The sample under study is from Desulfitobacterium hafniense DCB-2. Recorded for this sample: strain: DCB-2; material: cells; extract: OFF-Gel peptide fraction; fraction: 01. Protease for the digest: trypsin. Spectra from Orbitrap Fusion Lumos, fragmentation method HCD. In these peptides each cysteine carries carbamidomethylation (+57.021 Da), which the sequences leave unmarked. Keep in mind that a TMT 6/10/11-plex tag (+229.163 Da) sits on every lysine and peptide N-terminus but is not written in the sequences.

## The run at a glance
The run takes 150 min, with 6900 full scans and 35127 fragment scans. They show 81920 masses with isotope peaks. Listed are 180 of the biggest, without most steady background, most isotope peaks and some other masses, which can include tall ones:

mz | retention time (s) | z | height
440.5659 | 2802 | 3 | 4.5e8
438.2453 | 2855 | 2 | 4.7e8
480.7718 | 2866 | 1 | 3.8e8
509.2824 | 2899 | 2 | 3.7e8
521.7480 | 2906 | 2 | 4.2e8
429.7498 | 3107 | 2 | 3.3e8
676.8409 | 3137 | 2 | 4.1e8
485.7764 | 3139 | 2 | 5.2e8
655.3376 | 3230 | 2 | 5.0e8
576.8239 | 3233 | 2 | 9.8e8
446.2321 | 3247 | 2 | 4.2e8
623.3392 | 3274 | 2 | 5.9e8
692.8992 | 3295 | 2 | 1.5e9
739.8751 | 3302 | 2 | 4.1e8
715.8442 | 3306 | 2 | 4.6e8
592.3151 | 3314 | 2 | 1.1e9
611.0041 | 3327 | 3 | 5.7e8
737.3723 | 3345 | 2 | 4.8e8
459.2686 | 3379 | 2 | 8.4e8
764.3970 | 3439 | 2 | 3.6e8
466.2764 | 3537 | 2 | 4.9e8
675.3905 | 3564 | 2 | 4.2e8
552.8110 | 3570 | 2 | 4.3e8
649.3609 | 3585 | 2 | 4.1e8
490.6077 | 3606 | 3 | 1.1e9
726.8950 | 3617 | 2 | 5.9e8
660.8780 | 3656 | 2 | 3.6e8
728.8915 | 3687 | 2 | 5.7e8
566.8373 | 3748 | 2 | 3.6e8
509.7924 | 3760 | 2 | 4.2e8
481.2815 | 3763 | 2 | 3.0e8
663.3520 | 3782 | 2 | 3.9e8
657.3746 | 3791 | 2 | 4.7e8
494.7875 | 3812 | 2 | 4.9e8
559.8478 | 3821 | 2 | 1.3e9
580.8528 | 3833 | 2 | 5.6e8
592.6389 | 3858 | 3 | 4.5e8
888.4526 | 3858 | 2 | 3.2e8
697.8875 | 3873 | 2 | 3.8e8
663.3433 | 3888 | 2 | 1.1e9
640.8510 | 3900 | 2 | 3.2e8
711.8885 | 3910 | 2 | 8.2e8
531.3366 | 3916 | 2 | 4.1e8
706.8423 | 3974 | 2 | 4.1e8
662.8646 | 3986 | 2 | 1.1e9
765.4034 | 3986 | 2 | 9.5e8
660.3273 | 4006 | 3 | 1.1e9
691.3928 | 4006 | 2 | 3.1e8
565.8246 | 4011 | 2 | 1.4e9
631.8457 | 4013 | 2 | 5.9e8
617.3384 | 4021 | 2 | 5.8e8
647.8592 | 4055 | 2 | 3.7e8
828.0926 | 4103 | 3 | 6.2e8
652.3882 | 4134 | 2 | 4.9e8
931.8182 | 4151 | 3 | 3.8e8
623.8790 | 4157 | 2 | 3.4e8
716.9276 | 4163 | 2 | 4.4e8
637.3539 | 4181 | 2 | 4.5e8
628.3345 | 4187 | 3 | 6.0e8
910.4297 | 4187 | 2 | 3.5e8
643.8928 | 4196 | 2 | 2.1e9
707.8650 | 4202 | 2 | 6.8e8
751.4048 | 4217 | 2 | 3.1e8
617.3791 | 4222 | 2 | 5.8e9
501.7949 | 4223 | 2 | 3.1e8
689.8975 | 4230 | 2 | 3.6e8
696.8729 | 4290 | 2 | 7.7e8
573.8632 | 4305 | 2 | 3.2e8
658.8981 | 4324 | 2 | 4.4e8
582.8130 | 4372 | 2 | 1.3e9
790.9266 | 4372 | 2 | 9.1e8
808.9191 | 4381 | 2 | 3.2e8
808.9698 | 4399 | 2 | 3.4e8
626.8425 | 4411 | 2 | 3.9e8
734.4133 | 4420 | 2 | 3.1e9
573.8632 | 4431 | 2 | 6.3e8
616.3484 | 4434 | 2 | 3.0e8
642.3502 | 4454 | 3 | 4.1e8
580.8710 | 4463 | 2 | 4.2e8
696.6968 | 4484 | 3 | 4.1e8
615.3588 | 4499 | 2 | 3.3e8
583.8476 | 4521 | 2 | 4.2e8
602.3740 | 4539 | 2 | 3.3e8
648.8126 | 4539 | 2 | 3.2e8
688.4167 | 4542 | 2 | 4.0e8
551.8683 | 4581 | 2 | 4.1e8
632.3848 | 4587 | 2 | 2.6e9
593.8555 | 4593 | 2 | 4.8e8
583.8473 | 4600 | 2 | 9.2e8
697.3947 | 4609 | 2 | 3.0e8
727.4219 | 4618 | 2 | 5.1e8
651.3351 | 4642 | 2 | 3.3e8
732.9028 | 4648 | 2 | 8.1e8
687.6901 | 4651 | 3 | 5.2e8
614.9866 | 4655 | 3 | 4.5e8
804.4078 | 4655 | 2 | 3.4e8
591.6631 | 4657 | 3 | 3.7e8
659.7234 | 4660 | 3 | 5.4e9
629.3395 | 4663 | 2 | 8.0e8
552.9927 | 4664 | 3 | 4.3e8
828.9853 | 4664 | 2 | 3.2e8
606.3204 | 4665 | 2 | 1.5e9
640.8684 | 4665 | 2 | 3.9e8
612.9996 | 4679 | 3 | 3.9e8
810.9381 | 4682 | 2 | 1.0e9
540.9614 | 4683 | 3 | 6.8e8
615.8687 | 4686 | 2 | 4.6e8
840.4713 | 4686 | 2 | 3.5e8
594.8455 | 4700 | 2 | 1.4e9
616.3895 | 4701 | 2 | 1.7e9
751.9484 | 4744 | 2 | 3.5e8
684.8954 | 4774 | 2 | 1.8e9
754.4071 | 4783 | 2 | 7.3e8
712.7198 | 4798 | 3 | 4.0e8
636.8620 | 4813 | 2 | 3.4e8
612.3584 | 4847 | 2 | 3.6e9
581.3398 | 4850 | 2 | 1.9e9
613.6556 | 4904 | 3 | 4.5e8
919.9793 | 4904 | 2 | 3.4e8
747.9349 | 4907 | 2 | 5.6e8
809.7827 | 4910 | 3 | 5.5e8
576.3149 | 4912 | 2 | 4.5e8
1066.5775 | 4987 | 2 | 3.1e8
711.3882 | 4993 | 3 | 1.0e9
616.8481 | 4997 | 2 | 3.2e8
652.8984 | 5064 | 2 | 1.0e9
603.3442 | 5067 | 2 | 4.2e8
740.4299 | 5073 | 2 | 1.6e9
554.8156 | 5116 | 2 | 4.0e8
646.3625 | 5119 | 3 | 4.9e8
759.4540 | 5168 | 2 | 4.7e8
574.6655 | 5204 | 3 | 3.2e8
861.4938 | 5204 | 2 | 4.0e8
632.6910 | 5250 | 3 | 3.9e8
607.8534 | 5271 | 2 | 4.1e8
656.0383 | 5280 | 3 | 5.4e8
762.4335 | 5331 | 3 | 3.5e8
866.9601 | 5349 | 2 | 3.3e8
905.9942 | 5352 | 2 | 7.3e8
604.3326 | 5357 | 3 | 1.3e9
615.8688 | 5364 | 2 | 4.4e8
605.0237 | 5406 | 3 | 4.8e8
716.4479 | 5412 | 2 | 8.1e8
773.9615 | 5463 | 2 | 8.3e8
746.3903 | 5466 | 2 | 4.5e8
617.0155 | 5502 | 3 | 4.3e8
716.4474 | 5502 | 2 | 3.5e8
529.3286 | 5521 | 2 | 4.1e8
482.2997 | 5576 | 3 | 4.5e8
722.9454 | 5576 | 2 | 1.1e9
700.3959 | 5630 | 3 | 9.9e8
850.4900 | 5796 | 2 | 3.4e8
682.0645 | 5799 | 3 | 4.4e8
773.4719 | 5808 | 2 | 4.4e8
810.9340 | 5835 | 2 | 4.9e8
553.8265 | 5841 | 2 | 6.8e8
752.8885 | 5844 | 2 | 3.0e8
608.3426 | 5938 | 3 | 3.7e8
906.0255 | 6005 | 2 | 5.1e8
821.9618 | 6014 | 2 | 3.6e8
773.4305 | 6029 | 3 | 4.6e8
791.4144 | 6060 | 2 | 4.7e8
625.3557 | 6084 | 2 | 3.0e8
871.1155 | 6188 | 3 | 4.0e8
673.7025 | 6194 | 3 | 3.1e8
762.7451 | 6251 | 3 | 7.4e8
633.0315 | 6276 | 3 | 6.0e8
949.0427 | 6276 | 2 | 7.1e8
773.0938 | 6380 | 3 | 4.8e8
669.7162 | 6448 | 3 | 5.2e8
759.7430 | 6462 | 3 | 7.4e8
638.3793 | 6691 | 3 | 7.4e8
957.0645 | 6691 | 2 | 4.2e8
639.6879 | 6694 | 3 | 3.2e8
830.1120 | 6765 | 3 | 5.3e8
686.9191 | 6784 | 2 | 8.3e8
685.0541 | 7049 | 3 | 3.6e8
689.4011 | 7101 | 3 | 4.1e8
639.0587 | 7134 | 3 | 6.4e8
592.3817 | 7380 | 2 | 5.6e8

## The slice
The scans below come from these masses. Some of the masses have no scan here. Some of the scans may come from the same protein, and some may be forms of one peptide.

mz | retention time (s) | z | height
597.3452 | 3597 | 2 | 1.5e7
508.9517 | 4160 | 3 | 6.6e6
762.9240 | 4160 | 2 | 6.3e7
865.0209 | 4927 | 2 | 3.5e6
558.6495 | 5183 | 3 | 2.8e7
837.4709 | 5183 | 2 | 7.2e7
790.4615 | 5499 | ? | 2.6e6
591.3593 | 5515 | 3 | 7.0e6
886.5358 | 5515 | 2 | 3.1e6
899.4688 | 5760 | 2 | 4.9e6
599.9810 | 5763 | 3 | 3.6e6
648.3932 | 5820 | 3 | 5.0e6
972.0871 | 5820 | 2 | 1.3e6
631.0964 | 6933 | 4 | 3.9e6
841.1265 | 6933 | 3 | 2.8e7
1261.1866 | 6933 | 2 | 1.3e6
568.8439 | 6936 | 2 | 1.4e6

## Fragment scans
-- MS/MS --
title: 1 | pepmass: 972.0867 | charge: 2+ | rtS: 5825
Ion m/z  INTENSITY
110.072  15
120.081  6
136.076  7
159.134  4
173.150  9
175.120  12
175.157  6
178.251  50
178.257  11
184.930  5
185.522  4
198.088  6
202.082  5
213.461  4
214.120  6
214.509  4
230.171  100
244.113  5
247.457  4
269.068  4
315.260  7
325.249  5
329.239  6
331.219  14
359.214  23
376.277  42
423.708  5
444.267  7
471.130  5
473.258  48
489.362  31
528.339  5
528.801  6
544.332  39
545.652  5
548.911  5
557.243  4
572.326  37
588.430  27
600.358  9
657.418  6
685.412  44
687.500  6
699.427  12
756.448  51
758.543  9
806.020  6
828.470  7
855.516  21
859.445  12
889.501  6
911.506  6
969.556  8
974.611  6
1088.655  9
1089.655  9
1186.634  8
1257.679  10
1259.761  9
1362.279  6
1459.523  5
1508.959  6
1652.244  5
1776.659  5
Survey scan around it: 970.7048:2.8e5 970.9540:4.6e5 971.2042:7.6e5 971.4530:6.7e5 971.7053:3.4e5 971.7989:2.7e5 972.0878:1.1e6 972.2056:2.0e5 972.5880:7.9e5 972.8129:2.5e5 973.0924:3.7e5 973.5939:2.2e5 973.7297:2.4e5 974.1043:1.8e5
Ion assignments: 202.08 int NS, 214.12 int NV, 230.17 tag ion, 331.22 a(1), 359.21 b(1), 376.28 y(1), 473.26 b(2), 489.36 y(2), 544.33 a(3), 572.33 b(3), 588.43 y(3), 657.42 a(4), 685.41 b(4), 687.50 y(4), 756.45 b(5), 758.54 y(5), 855.52 b(6), 969.56 b(7), 974.61 y(7), 1088.66 y(8), 1089.66 y(8) isotope
Proposed peptide: ENVLAVNSEAVVLK
Confidence: 0.99

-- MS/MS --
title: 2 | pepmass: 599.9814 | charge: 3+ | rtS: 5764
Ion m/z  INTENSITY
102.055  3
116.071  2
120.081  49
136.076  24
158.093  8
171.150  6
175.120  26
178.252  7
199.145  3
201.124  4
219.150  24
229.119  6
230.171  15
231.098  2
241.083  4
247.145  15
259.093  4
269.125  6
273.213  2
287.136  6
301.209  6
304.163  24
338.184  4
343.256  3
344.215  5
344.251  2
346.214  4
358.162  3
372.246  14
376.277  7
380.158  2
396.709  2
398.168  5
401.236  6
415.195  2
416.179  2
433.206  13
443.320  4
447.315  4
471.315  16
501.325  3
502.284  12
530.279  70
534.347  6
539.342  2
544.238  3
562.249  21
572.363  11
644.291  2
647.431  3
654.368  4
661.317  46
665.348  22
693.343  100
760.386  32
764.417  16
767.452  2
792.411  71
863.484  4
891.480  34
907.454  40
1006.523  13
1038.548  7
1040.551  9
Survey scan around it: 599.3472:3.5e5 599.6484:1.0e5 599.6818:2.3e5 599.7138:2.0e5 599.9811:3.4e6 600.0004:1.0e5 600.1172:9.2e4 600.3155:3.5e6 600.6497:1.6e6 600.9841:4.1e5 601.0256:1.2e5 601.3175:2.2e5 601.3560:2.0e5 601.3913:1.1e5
Ion assignments: 102.06 E immonium, 120.08 F immonium, 136.08 Y immonium, 158.09 y(1)-NH3, 171.15 int VV-CO, 175.12 y(1), 199.15 int VV, 201.12 int VE-CO, 219.15 int VF-CO, 229.12 int VE, 230.17 tag ion, 231.10 int EE-CO, 241.08 int EE-H2O, 247.15 int VF, 259.09 int EE, 287.14 y(2)-NH3, 304.16 y(2), 344.22 b(1), 346.21 int VVF, 358.16 int VEE, 401.24 b(2), 415.20 y(3)-H2O, 416.18 y(3)-NH3, 433.21 y(3), 502.28 a(3), 530.28 b(3), 544.24 y(4)-H2O, 562.25 y(4), 644.29 y(5)-NH3, 661.32 y(5), 665.35 a(4), 693.34 b(4), 760.39 y(6), 764.42 a(5), 792.41 b(5), 863.48 a(6), 891.48 b(6), 907.45 y(7), 1006.52 y(8), 1038.55 b(7)
Proposed peptide: NGEYVVFVVEEER
Confidence: 0.99

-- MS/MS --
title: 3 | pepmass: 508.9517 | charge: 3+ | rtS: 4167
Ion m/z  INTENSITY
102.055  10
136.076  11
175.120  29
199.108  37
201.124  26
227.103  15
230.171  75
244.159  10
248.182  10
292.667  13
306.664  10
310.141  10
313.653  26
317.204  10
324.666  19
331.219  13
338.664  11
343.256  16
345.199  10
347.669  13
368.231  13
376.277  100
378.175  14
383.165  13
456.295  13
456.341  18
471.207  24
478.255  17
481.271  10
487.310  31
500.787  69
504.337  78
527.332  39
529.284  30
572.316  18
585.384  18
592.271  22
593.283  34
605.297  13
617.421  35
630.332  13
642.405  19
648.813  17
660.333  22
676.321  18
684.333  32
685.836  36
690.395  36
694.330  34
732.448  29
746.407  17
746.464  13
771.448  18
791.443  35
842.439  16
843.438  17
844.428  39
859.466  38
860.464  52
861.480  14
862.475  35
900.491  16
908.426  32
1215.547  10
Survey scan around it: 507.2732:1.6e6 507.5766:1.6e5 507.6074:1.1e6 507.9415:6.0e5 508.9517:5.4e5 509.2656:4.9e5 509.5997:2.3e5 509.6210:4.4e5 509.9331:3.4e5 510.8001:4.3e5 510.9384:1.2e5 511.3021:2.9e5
Ion assignments: 230.17 tag ion, 244.16 y(2)-NH3++, 331.22 b(1), 376.28 y(1), 478.26 b(2), 487.31 y(2)-NH3, 504.34 y(2), 529.28 b(3)-CH4SO, 593.28 b(3), 617.42 y(3), 630.33 b(4)-CH4SO, 676.32 b(4)-H2O, 694.33 b(4), 732.45 y(4), 844.43 b(6)-CH4SO, 908.43 b(6)
Proposed peptide: TM(ox)DTVDLQK
Confidence: 0.99

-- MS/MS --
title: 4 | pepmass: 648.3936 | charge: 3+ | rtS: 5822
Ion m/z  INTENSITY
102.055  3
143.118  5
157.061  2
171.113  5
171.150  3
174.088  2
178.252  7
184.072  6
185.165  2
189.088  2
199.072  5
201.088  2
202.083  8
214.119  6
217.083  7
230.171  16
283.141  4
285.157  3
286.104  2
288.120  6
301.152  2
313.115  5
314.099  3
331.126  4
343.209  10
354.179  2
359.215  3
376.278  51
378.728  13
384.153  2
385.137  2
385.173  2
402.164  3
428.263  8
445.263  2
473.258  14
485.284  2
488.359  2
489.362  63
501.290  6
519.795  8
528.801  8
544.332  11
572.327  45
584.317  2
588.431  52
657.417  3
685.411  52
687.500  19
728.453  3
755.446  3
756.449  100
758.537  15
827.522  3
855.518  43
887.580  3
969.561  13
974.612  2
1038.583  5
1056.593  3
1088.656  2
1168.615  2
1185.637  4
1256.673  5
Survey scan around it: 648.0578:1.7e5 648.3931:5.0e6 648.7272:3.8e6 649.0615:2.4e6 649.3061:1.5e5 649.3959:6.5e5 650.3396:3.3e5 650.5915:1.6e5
Same neutral mass as scan 1, at another charge and at about the same time. Shared peaks include scan 1's b(7), y(1), y(2), y(3), y(4), y(5), y(7) and y(8).
Ion assignments: 102.06 E immonium, 143.12 int AV-CO, 171.11 int AV, 174.09 int NS-CO, 184.07 int NS-H2O, 189.09 int SE-CO, 199.07 int SE-H2O, 201.09 int EA, 202.08 int NS, 214.12 int NV, 217.08 int SE, 230.17 tag ion, 283.14 int VNS-H2O, 285.16 int AVN, 288.12 int SEA, 301.15 int VNS, 313.12 int NSE-H2O, 331.13 int NSE, 359.22 b(1), 376.28 y(1), 402.16 int NSEA, 445.26 a(2), 473.26 b(2), 489.36 y(2), 544.33 a(3), 572.33 b(3), 588.43 y(3), 657.42 a(4), 685.41 b(4), 687.50 y(4), 728.45 a(5), 756.45 b(5), 758.54 y(5), 827.52 a(6), 855.52 b(6), 887.58 y(6), 969.56 b(7), 974.61 y(7), 1038.58 b(8)-H2O, 1056.59 b(8), 1088.66 y(8), 1168.62 b(9)-NH3, 1185.64 b(9), 1256.67 b(10)
Proposed peptide: ENVLAVNSEAVVLK
Confidence: 0.99

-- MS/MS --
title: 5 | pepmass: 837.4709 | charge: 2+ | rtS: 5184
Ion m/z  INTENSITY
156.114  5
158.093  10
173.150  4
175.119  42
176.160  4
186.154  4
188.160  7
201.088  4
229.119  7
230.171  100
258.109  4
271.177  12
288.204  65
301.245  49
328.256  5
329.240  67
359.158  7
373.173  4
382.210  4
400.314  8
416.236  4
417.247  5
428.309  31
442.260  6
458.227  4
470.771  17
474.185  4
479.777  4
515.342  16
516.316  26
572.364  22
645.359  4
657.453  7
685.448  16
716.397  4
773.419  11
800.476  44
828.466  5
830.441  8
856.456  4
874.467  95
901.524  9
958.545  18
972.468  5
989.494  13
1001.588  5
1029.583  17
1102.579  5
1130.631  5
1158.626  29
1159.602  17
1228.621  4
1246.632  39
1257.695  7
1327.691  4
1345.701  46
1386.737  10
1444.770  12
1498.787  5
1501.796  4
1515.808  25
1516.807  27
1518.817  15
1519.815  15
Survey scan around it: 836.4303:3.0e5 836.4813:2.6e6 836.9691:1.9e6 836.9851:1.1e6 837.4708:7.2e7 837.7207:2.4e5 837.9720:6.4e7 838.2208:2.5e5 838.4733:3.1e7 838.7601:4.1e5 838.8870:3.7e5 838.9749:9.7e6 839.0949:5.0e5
Ion assignments: 158.09 y(1)-NH3, 175.12 y(1), 201.09 int AE, 229.12 int LD, 230.17 tag ion, 258.11 int GAE, 271.18 y(2)-NH3, 288.20 y(2), 301.25 a(1), 329.24 b(1), 359.16 int TGAE, 373.17 int SGLD, 400.31 a(2), 417.25 y(3), 428.31 b(2), 515.34 b(3), 516.32 y(4), 572.36 b(4), 645.36 y(5), 657.45 a(5), 685.45 b(5), 716.40 y(6), 773.42 y(7), 800.48 b(6), 828.47 prec-H2O++, 856.46 y(8)-H2O, 874.47 y(8), 901.52 b(7), 958.55 b(8), 972.47 y(9)-NH3, 989.49 y(9), 1001.59 a(9), 1029.58 b(9), 1102.58 y(10), 1130.63 a(10), 1158.63 b(10), 1159.60 y(11), 1228.62 y(12)-H2O, 1246.63 y(12), 1257.70 b(11), 1327.69 y(13)-H2O, 1345.70 y(13), 1386.74 b(12)
Proposed peptide: VVSGLDTGAEVEIR
Confidence: 0.99

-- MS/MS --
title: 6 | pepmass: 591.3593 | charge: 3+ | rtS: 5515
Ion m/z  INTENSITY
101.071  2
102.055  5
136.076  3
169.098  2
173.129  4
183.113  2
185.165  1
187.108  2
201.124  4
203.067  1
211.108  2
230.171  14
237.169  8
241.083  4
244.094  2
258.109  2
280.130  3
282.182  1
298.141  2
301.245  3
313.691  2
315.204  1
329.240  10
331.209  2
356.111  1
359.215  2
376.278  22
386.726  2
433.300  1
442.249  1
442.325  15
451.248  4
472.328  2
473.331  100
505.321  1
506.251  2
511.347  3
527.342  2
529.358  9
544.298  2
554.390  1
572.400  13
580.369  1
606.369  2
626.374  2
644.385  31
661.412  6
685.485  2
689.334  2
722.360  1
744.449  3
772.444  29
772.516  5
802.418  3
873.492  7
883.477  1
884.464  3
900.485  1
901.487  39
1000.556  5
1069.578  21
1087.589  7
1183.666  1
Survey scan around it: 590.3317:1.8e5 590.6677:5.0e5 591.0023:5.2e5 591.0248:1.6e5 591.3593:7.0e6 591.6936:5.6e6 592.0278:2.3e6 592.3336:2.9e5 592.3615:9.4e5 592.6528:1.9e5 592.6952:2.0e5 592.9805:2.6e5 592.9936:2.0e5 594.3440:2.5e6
Ion assignments: 101.07 Q immonium, 102.06 E immonium, 169.10 int VS-H2O, 173.13 int IS-CO, 183.11 int IS-H2O, 187.11 int VS, 201.12 int IS, 203.07 int SD, 230.17 tag ion, 237.17 y(2)++, 244.09 int DQ, 258.11 int QE, 301.25 a(1), 329.24 b(1), 376.28 y(1), 442.33 b(2), 473.33 y(2), 511.35 b(3)-H2O, 529.36 b(3), 554.39 y(3)-H2O, 572.40 y(3), 626.37 b(4)-H2O, 644.39 b(4), 685.49 y(4), 744.45 a(5), 772.44 b(5), 772.52 y(5), 873.49 a(6), 883.48 b(6)-H2O, 884.46 b(6)-NH3, 901.49 b(6), 1000.56 b(7), 1069.58 b(8)-H2O, 1087.59 b(8)
Proposed peptide: VISDQEVSIVPK
Confidence: 0.99

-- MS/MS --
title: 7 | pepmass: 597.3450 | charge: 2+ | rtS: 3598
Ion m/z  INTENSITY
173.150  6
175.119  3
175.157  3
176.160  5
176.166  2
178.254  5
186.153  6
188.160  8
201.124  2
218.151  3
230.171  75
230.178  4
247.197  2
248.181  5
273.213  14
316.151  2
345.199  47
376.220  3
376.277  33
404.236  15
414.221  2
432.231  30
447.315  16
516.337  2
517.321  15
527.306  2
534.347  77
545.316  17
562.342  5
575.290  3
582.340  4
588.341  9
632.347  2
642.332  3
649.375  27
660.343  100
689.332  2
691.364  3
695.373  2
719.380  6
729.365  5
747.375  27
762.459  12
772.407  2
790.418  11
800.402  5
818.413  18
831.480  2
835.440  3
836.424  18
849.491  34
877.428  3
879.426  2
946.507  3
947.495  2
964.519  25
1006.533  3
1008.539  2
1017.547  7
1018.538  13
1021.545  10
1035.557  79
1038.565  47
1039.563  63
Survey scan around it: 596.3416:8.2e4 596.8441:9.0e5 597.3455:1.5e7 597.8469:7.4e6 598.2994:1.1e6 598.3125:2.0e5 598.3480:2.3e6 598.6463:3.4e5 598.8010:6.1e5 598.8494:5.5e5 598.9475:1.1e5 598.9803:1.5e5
Ion assignments: 201.12 int SL, 230.17 tag ion, 316.15 int SLD, 345.20 b(1), 376.28 y(1), 404.24 a(2), 414.22 b(2)-H2O, 432.23 b(2), 447.32 y(2), 516.34 y(3)-H2O, 517.32 a(3), 527.31 b(3)-H2O, 534.35 y(3), 545.32 b(3), 588.34 prec-H2O++, 632.35 y(4)-NH3, 642.33 b(4)-H2O, 649.38 y(4), 660.34 b(4), 719.38 a(5), 729.37 b(5)-H2O, 747.38 b(5), 762.46 y(5), 790.42 a(6), 800.40 b(6)-H2O, 818.41 b(6), 831.48 y(6)-H2O, 849.49 y(6)
Proposed peptide: DSLDSAK
Confidence: 0.99

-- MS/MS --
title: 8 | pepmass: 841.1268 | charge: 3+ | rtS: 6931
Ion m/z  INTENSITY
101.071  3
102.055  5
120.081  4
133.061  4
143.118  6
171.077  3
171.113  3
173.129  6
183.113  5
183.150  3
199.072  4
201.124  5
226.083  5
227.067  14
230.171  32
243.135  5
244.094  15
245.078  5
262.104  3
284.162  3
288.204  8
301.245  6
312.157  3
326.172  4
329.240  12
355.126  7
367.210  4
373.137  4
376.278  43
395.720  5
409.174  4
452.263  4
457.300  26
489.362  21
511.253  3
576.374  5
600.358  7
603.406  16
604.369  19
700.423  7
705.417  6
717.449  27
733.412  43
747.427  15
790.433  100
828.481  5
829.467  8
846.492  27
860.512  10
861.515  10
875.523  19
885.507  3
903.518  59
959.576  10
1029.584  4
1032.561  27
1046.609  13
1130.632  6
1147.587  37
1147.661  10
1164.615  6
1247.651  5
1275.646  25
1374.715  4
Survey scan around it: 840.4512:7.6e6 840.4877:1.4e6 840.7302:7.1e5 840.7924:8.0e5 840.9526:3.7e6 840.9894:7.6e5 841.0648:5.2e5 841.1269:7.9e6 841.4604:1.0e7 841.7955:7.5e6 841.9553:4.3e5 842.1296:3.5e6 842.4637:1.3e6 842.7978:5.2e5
Ion assignments: 101.07 Q immonium, 102.06 E immonium, 120.08 F immonium, 143.12 int GI-CO, 171.11 int GI, 173.13 int VT-CO, 183.11 int VT-H2O, 201.12 int VT, 227.07 int ED-H2O, 230.17 tag ion, 243.14 int IE, 244.09 int DQ, 245.08 int ED, 301.25 a(1), 329.24 b(1), 355.13 int EDQ-H2O, 373.14 int EDQ, 376.28 y(1), 457.30 b(2), 489.36 y(2), 576.37 a(3), 603.41 y(3), 604.37 b(3), 700.42 y(4)-NH3, 705.42 a(4), 717.45 y(4), 733.41 b(4), 790.43 b(5), 828.48 y(5)-H2O, 829.47 y(5)-NH3, 846.49 y(5), 875.52 a(6), 885.51 b(6)-H2O, 903.52 b(6), 959.58 y(6), 1029.58 y(7)-NH3, 1032.56 b(7), 1046.61 y(7), 1130.63 y(8)-NH3, 1147.59 b(8), 1147.66 y(8), 1247.65 a(9), 1275.65 b(9), 1374.72 b(10)
Proposed peptide: VQFEGIEDQVTSLENNLK
Confidence: 0.99

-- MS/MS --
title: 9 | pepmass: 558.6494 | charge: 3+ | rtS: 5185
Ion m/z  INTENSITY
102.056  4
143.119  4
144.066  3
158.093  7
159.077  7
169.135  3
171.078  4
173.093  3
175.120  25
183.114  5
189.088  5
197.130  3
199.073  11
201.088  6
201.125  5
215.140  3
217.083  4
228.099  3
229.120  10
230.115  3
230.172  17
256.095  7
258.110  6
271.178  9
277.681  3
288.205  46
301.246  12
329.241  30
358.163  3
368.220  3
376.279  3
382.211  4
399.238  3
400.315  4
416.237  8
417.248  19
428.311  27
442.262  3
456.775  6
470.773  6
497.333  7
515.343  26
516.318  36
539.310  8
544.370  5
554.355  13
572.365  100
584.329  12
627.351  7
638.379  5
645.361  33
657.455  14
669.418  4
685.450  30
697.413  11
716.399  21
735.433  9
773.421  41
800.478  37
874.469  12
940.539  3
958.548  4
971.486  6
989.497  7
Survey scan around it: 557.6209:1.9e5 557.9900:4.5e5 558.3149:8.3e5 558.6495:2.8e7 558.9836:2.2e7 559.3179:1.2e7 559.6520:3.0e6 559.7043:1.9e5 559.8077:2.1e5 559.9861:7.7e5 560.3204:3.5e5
Same neutral mass as scan 5, in a different charge state and at about the same time. Shared peaks include that scan's y(2), y(3), y(4), y(5), y(6), y(7), y(8) and y(9).
Ion assignments: 102.06 E immonium, 158.09 y(1)-NH3, 159.08 int TG, 173.09 int AE-CO, 175.12 y(1), 189.09 int DT-CO, 199.07 int DT-H2O, 201.09 int AE, 201.13 int LD-CO, 217.08 int DT, 229.12 int LD, 230.12 int TGA, 230.17 tag ion, 258.11 int GAE, 271.18 y(2)-NH3, 288.21 y(2), 301.25 a(1), 329.24 b(1), 358.16 int EVE, 399.24 y(3)-H2O, 400.32 a(2), 417.25 y(3), 428.31 b(2), 497.33 b(3)-H2O, 515.34 b(3), 516.32 y(4), 544.37 a(4), 554.36 b(4)-H2O, 572.37 b(4), 627.35 y(5)-H2O, 645.36 y(5), 657.46 a(5), 685.45 b(5), 716.40 y(6), 773.42 y(7), 800.48 b(6), 874.47 y(8), 940.54 b(8)-H2O, 958.55 b(8), 971.49 y(9)-H2O, 989.50 y(9)
Proposed peptide: VVSGLDTGAEVEIR
Confidence: 0.99

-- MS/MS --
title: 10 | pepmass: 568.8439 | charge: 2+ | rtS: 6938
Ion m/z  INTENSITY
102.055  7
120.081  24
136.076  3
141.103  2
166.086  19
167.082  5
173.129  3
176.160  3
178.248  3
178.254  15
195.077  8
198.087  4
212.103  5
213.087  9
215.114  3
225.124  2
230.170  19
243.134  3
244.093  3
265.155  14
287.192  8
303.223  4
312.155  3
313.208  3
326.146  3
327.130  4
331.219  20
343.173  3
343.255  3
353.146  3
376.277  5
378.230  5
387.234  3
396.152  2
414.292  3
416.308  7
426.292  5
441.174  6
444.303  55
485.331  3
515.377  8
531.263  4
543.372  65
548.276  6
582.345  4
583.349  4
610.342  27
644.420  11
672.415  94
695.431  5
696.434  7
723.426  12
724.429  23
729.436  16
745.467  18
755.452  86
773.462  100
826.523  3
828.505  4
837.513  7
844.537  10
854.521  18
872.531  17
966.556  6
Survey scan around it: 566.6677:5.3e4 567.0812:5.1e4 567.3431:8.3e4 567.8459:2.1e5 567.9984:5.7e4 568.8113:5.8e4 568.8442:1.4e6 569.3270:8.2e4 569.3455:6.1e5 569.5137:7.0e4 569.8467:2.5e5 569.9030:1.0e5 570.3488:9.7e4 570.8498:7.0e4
Ion assignments: 102.06 E immonium, 120.08 F immonium, 166.09 y(1), 230.17 tag ion, 265.16 y(2), 303.22 a(1), 331.22 b(1), 416.31 a(2), 426.29 b(2)-H2O, 444.30 b(2), 515.38 a(3), 543.37 b(3), 644.42 a(4), 672.42 b(4), 745.47 a(5), 755.45 b(5)-H2O, 773.46 b(5), 844.54 a(6), 854.52 b(6)-H2O, 872.53 b(6)
Proposed peptide: TLVETVVF
Confidence: 0.99

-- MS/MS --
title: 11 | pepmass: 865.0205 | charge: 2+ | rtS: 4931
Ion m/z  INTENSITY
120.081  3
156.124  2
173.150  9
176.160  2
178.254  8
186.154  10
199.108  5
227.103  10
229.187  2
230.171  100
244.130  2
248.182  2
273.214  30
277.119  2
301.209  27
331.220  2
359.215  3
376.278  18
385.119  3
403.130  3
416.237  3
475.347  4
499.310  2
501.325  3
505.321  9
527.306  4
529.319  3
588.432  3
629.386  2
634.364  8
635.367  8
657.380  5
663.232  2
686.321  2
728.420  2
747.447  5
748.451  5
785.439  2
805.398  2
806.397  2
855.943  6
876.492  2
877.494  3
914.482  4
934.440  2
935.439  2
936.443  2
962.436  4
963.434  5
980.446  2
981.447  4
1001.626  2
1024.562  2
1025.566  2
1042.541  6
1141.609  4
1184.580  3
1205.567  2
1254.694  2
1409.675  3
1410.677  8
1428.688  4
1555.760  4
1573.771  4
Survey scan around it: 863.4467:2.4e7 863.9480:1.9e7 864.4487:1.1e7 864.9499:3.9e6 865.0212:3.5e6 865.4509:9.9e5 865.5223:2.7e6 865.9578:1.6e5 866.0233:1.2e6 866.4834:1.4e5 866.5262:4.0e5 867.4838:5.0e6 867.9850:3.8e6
Ion assignments: 230.17 tag ion, 331.22 a(1), 359.22 b(1), 376.28 y(1), 416.24 b(2), 475.35 y(2), 501.33 a(3), 529.32 b(3), 588.43 y(3), 629.39 a(4), 657.38 b(4), 728.42 b(5), 785.44 b(6), 914.48 b(7), 1001.63 y(7), 1042.54 b(8), 1141.61 b(9), 1254.69 b(10)
Proposed peptide: EGLQAGEQVIVK
Confidence: 0.99

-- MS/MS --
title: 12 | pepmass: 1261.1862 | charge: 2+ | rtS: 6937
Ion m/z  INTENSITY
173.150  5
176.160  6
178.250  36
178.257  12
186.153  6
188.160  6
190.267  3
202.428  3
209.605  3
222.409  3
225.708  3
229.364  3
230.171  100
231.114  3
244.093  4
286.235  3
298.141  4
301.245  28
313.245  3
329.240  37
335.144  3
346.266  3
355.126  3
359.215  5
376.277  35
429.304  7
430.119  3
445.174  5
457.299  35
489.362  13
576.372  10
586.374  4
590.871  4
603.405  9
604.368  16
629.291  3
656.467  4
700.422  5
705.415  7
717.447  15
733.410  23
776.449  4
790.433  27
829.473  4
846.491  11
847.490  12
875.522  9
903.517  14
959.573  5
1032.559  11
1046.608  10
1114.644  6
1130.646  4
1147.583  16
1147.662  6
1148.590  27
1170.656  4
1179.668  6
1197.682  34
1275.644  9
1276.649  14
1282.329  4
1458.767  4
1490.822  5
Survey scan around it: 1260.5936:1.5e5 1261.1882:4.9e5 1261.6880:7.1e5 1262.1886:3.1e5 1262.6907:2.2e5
The same neutral mass as scan 8, at another charge and at about the same time. The peaks in common include scan 8's y(1), y(2), y(3), y(4), y(5), y(6), y(7) and y(8).
Ion assignments: 230.17 tag ion, 244.09 int DQ, 301.25 a(1), 329.24 b(1), 376.28 y(1), 429.30 a(2), 457.30 b(2), 489.36 y(2), 576.37 a(3), 586.37 y(3)-NH3, 603.41 y(3), 604.37 b(3), 700.42 y(4)-NH3, 705.42 a(4), 717.45 y(4), 733.41 b(4), 790.43 b(5), 829.47 y(5)-NH3, 846.49 y(5), 875.52 a(6), 903.52 b(6), 959.57 y(6), 1032.56 b(7), 1046.61 y(7), 1147.58 b(8), 1147.66 y(8), 1275.64 b(9), 1276.65 b(9) isotope
Proposed peptide: VQFEGIEDQVTSLENNLK
Confidence: 0.99

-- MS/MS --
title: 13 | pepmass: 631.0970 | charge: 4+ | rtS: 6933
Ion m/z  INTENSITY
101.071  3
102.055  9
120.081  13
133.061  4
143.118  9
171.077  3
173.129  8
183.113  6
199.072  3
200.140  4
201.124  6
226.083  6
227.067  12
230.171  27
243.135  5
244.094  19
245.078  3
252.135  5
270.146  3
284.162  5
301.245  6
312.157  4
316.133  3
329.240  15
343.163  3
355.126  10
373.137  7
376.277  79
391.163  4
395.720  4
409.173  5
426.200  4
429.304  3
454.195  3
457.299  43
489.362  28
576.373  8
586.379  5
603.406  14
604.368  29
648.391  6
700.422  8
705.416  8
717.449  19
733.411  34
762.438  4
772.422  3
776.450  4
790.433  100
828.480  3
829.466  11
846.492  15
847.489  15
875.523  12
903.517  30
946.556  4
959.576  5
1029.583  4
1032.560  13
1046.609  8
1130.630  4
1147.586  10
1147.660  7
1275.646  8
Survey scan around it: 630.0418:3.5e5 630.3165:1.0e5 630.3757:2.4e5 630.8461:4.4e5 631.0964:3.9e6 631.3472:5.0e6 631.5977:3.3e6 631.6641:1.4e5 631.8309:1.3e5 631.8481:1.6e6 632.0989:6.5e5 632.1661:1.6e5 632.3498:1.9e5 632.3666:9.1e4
The same neutral mass as scan 8, in a different charge state and at about the same time. The peaks in common include that scan's y(1), y(2), y(3), y(4), y(5), y(6), y(7) and y(8).
Ion assignments: 101.07 Q immonium, 102.06 E immonium, 120.08 F immonium, 173.13 int VT-CO, 183.11 int VT-H2O, 201.12 int VT, 227.07 int ED-H2O, 230.17 tag ion, 243.14 int IE, 244.09 int DQ, 245.08 int ED, 301.25 a(1), 329.24 b(1), 343.16 int DQV, 355.13 int EDQ-H2O, 373.14 int EDQ, 376.28 y(1), 429.30 a(2), 457.30 b(2), 489.36 y(2), 576.37 a(3), 586.38 y(3)-NH3, 603.41 y(3), 604.37 b(3), 700.42 y(4)-NH3, 705.42 a(4), 717.45 y(4), 733.41 b(4), 762.44 a(5), 772.42 b(5)-H2O, 790.43 b(5), 828.48 y(5)-H2O, 829.47 y(5)-NH3, 846.49 y(5), 847.49 y(5) isotope, 875.52 a(6), 903.52 b(6), 959.58 y(6), 1029.58 y(7)-NH3, 1032.56 b(7), 1046.61 y(7), 1130.63 y(8)-NH3, 1147.59 b(8), 1147.66 y(8), 1275.65 b(9)
Proposed peptide: VQFEGIEDQVTSLENNLK
Confidence: 0.99

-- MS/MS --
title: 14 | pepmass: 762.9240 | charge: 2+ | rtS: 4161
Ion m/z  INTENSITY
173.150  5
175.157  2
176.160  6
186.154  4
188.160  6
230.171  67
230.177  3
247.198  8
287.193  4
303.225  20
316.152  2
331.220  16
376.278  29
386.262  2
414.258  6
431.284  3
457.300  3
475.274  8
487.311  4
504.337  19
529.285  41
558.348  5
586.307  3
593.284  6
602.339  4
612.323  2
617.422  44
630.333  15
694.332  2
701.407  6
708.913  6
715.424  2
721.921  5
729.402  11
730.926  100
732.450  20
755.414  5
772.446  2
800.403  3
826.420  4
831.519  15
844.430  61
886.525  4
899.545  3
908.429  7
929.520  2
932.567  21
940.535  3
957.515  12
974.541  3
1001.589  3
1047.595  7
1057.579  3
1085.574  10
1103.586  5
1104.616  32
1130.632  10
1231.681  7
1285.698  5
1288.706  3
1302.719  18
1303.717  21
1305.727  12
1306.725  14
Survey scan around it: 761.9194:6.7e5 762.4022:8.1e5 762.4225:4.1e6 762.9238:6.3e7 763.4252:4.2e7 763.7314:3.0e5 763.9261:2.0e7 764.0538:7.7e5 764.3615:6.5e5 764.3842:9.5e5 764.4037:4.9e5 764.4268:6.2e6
Same neutral mass as scan 3, at another charge and at about the same time. Recurring here: scan 3's b(1), b(3), b(4), b(6), y(1), y(2), y(3) and y(4).
Ion assignments: 230.17 tag ion, 303.23 a(1), 316.15 int DTV, 331.22 b(1), 376.28 y(1), 414.26 b(2)-CH4SO, 487.31 y(2)-NH3, 504.34 y(2), 529.29 b(3)-CH4SO, 593.28 b(3), 617.42 y(3), 630.33 b(4)-CH4SO, 694.33 b(4), 715.42 y(4)-NH3, 729.40 b(5)-CH4SO, 730.93 prec-CH4SO++, 732.45 y(4), 831.52 y(5), 844.43 b(6)-CH4SO, 908.43 b(6), 932.57 y(6), 957.52 b(7)-CH4SO, 1047.60 y(7), 1085.57 b(8)-CH4SO, 1130.63 y(8)-CH4SO
Proposed peptide: TM(ox)DTVDLQK
Confidence: 0.99

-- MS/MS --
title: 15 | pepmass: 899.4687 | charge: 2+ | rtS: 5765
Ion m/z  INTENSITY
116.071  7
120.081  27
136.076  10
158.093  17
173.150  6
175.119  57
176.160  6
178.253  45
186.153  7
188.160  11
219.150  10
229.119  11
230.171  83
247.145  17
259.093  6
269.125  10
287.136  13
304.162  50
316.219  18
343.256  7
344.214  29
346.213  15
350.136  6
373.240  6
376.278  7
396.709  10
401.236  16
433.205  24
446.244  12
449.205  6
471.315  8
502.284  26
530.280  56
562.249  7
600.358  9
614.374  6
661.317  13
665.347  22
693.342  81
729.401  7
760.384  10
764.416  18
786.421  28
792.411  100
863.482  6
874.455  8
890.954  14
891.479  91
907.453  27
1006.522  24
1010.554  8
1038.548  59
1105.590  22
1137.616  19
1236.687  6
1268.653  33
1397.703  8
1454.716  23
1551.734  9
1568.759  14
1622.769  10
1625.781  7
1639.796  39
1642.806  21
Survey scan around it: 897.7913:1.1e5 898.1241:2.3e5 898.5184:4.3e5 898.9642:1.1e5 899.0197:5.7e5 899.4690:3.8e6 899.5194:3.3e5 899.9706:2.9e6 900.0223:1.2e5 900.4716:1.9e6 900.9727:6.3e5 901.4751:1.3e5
The same neutral mass as scan 2, in a different charge state and at about the same time. Recurring here: scan 2's y(1), y(2), y(3), y(4), y(5), y(6), y(7) and y(8).
Ion assignments: 120.08 F immonium, 136.08 Y immonium, 158.09 y(1)-NH3, 175.12 y(1), 219.15 int VF-CO, 229.12 int VE, 230.17 tag ion, 247.15 int VF, 259.09 int EE, 287.14 y(2)-NH3, 304.16 y(2), 316.22 a(1), 344.21 b(1), 346.21 int VVF, 350.14 int GEY, 373.24 a(2), 401.24 b(2), 433.21 y(3), 449.21 int GEYV, 502.28 a(3), 530.28 b(3), 562.25 y(4), 661.32 y(5), 665.35 a(4), 693.34 b(4), 760.38 y(6), 764.42 a(5), 792.41 b(5), 863.48 a(6), 874.46 b(6)-NH3, 890.95 prec-NH3++, 891.48 b(6), 907.45 y(7), 1006.52 y(8), 1010.55 a(7), 1038.55 b(7), 1105.59 y(9), 1137.62 b(8), 1236.69 b(9), 1268.65 y(10), 1397.70 y(11), 1454.72 y(12)
Proposed peptide: NGEYVVFVVEEER
Confidence: 0.99

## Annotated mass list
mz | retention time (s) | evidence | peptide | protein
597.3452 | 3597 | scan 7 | DSLDSAK | Efflux transporter, RND family, MFP subunit (B8FWM4)
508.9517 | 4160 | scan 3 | TM(ox)DTVDLQK | Efflux transporter, RND family, MFP subunit (B8FWM4)
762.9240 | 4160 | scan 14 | TM(ox)DTVDLQK | Efflux transporter, RND family, MFP subunit (B8FWM4)
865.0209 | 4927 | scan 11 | EGLQAGEQVIVK | Efflux transporter, RND family, MFP subunit (B8FWM4)
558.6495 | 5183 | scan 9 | VVSGLDTGAEVEIR | Efflux transporter, RND family, MFP subunit (B8FWM4)
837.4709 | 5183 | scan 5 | VVSGLDTGAEVEIR | Efflux transporter, RND family, MFP subunit (B8FWM4)
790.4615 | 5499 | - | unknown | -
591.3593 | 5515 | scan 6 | VISDQEVSIVPK | Efflux transporter, RND family, MFP subunit (B8FWM4)
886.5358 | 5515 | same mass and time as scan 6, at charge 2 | VISDQEVSIVPK | Efflux transporter, RND family, MFP subunit (B8FWM4)
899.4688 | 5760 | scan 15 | NGEYVVFVVEEER | Efflux transporter, RND family, MFP subunit (B8FWM4)
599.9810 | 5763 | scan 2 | NGEYVVFVVEEER | Efflux transporter, RND family, MFP subunit (B8FWM4)
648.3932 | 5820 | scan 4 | ENVLAVNSEAVVLK | Efflux transporter, RND family, MFP subunit (B8FWM4)
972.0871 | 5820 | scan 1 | ENVLAVNSEAVVLK | Efflux transporter, RND family, MFP subunit (B8FWM4)
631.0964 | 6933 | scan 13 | VQFEGIEDQVTSLENNLK | Efflux transporter, RND family, MFP subunit (B8FWM4)
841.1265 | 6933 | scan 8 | VQFEGIEDQVTSLENNLK | Efflux transporter, RND family, MFP subunit (B8FWM4)
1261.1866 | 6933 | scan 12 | VQFEGIEDQVTSLENNLK | Efflux transporter, RND family, MFP subunit (B8FWM4)
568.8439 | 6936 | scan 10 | TLVETVVF | Efflux transporter, RND family, MFP subunit (B8FWM4)

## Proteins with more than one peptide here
- Scans 1, 2, 3, 4, 5, 6, 7, 8, 9, 10, 11, 12, 13, 14 and 15: 9 peptides of Efflux transporter, RND family, MFP subunit (Dhaf_4521, B8FWM4). These scans cover residues 49-56, 60-71, 95-103, 124-130, 148-165, 303-329 and 335-360 of its 379 residues.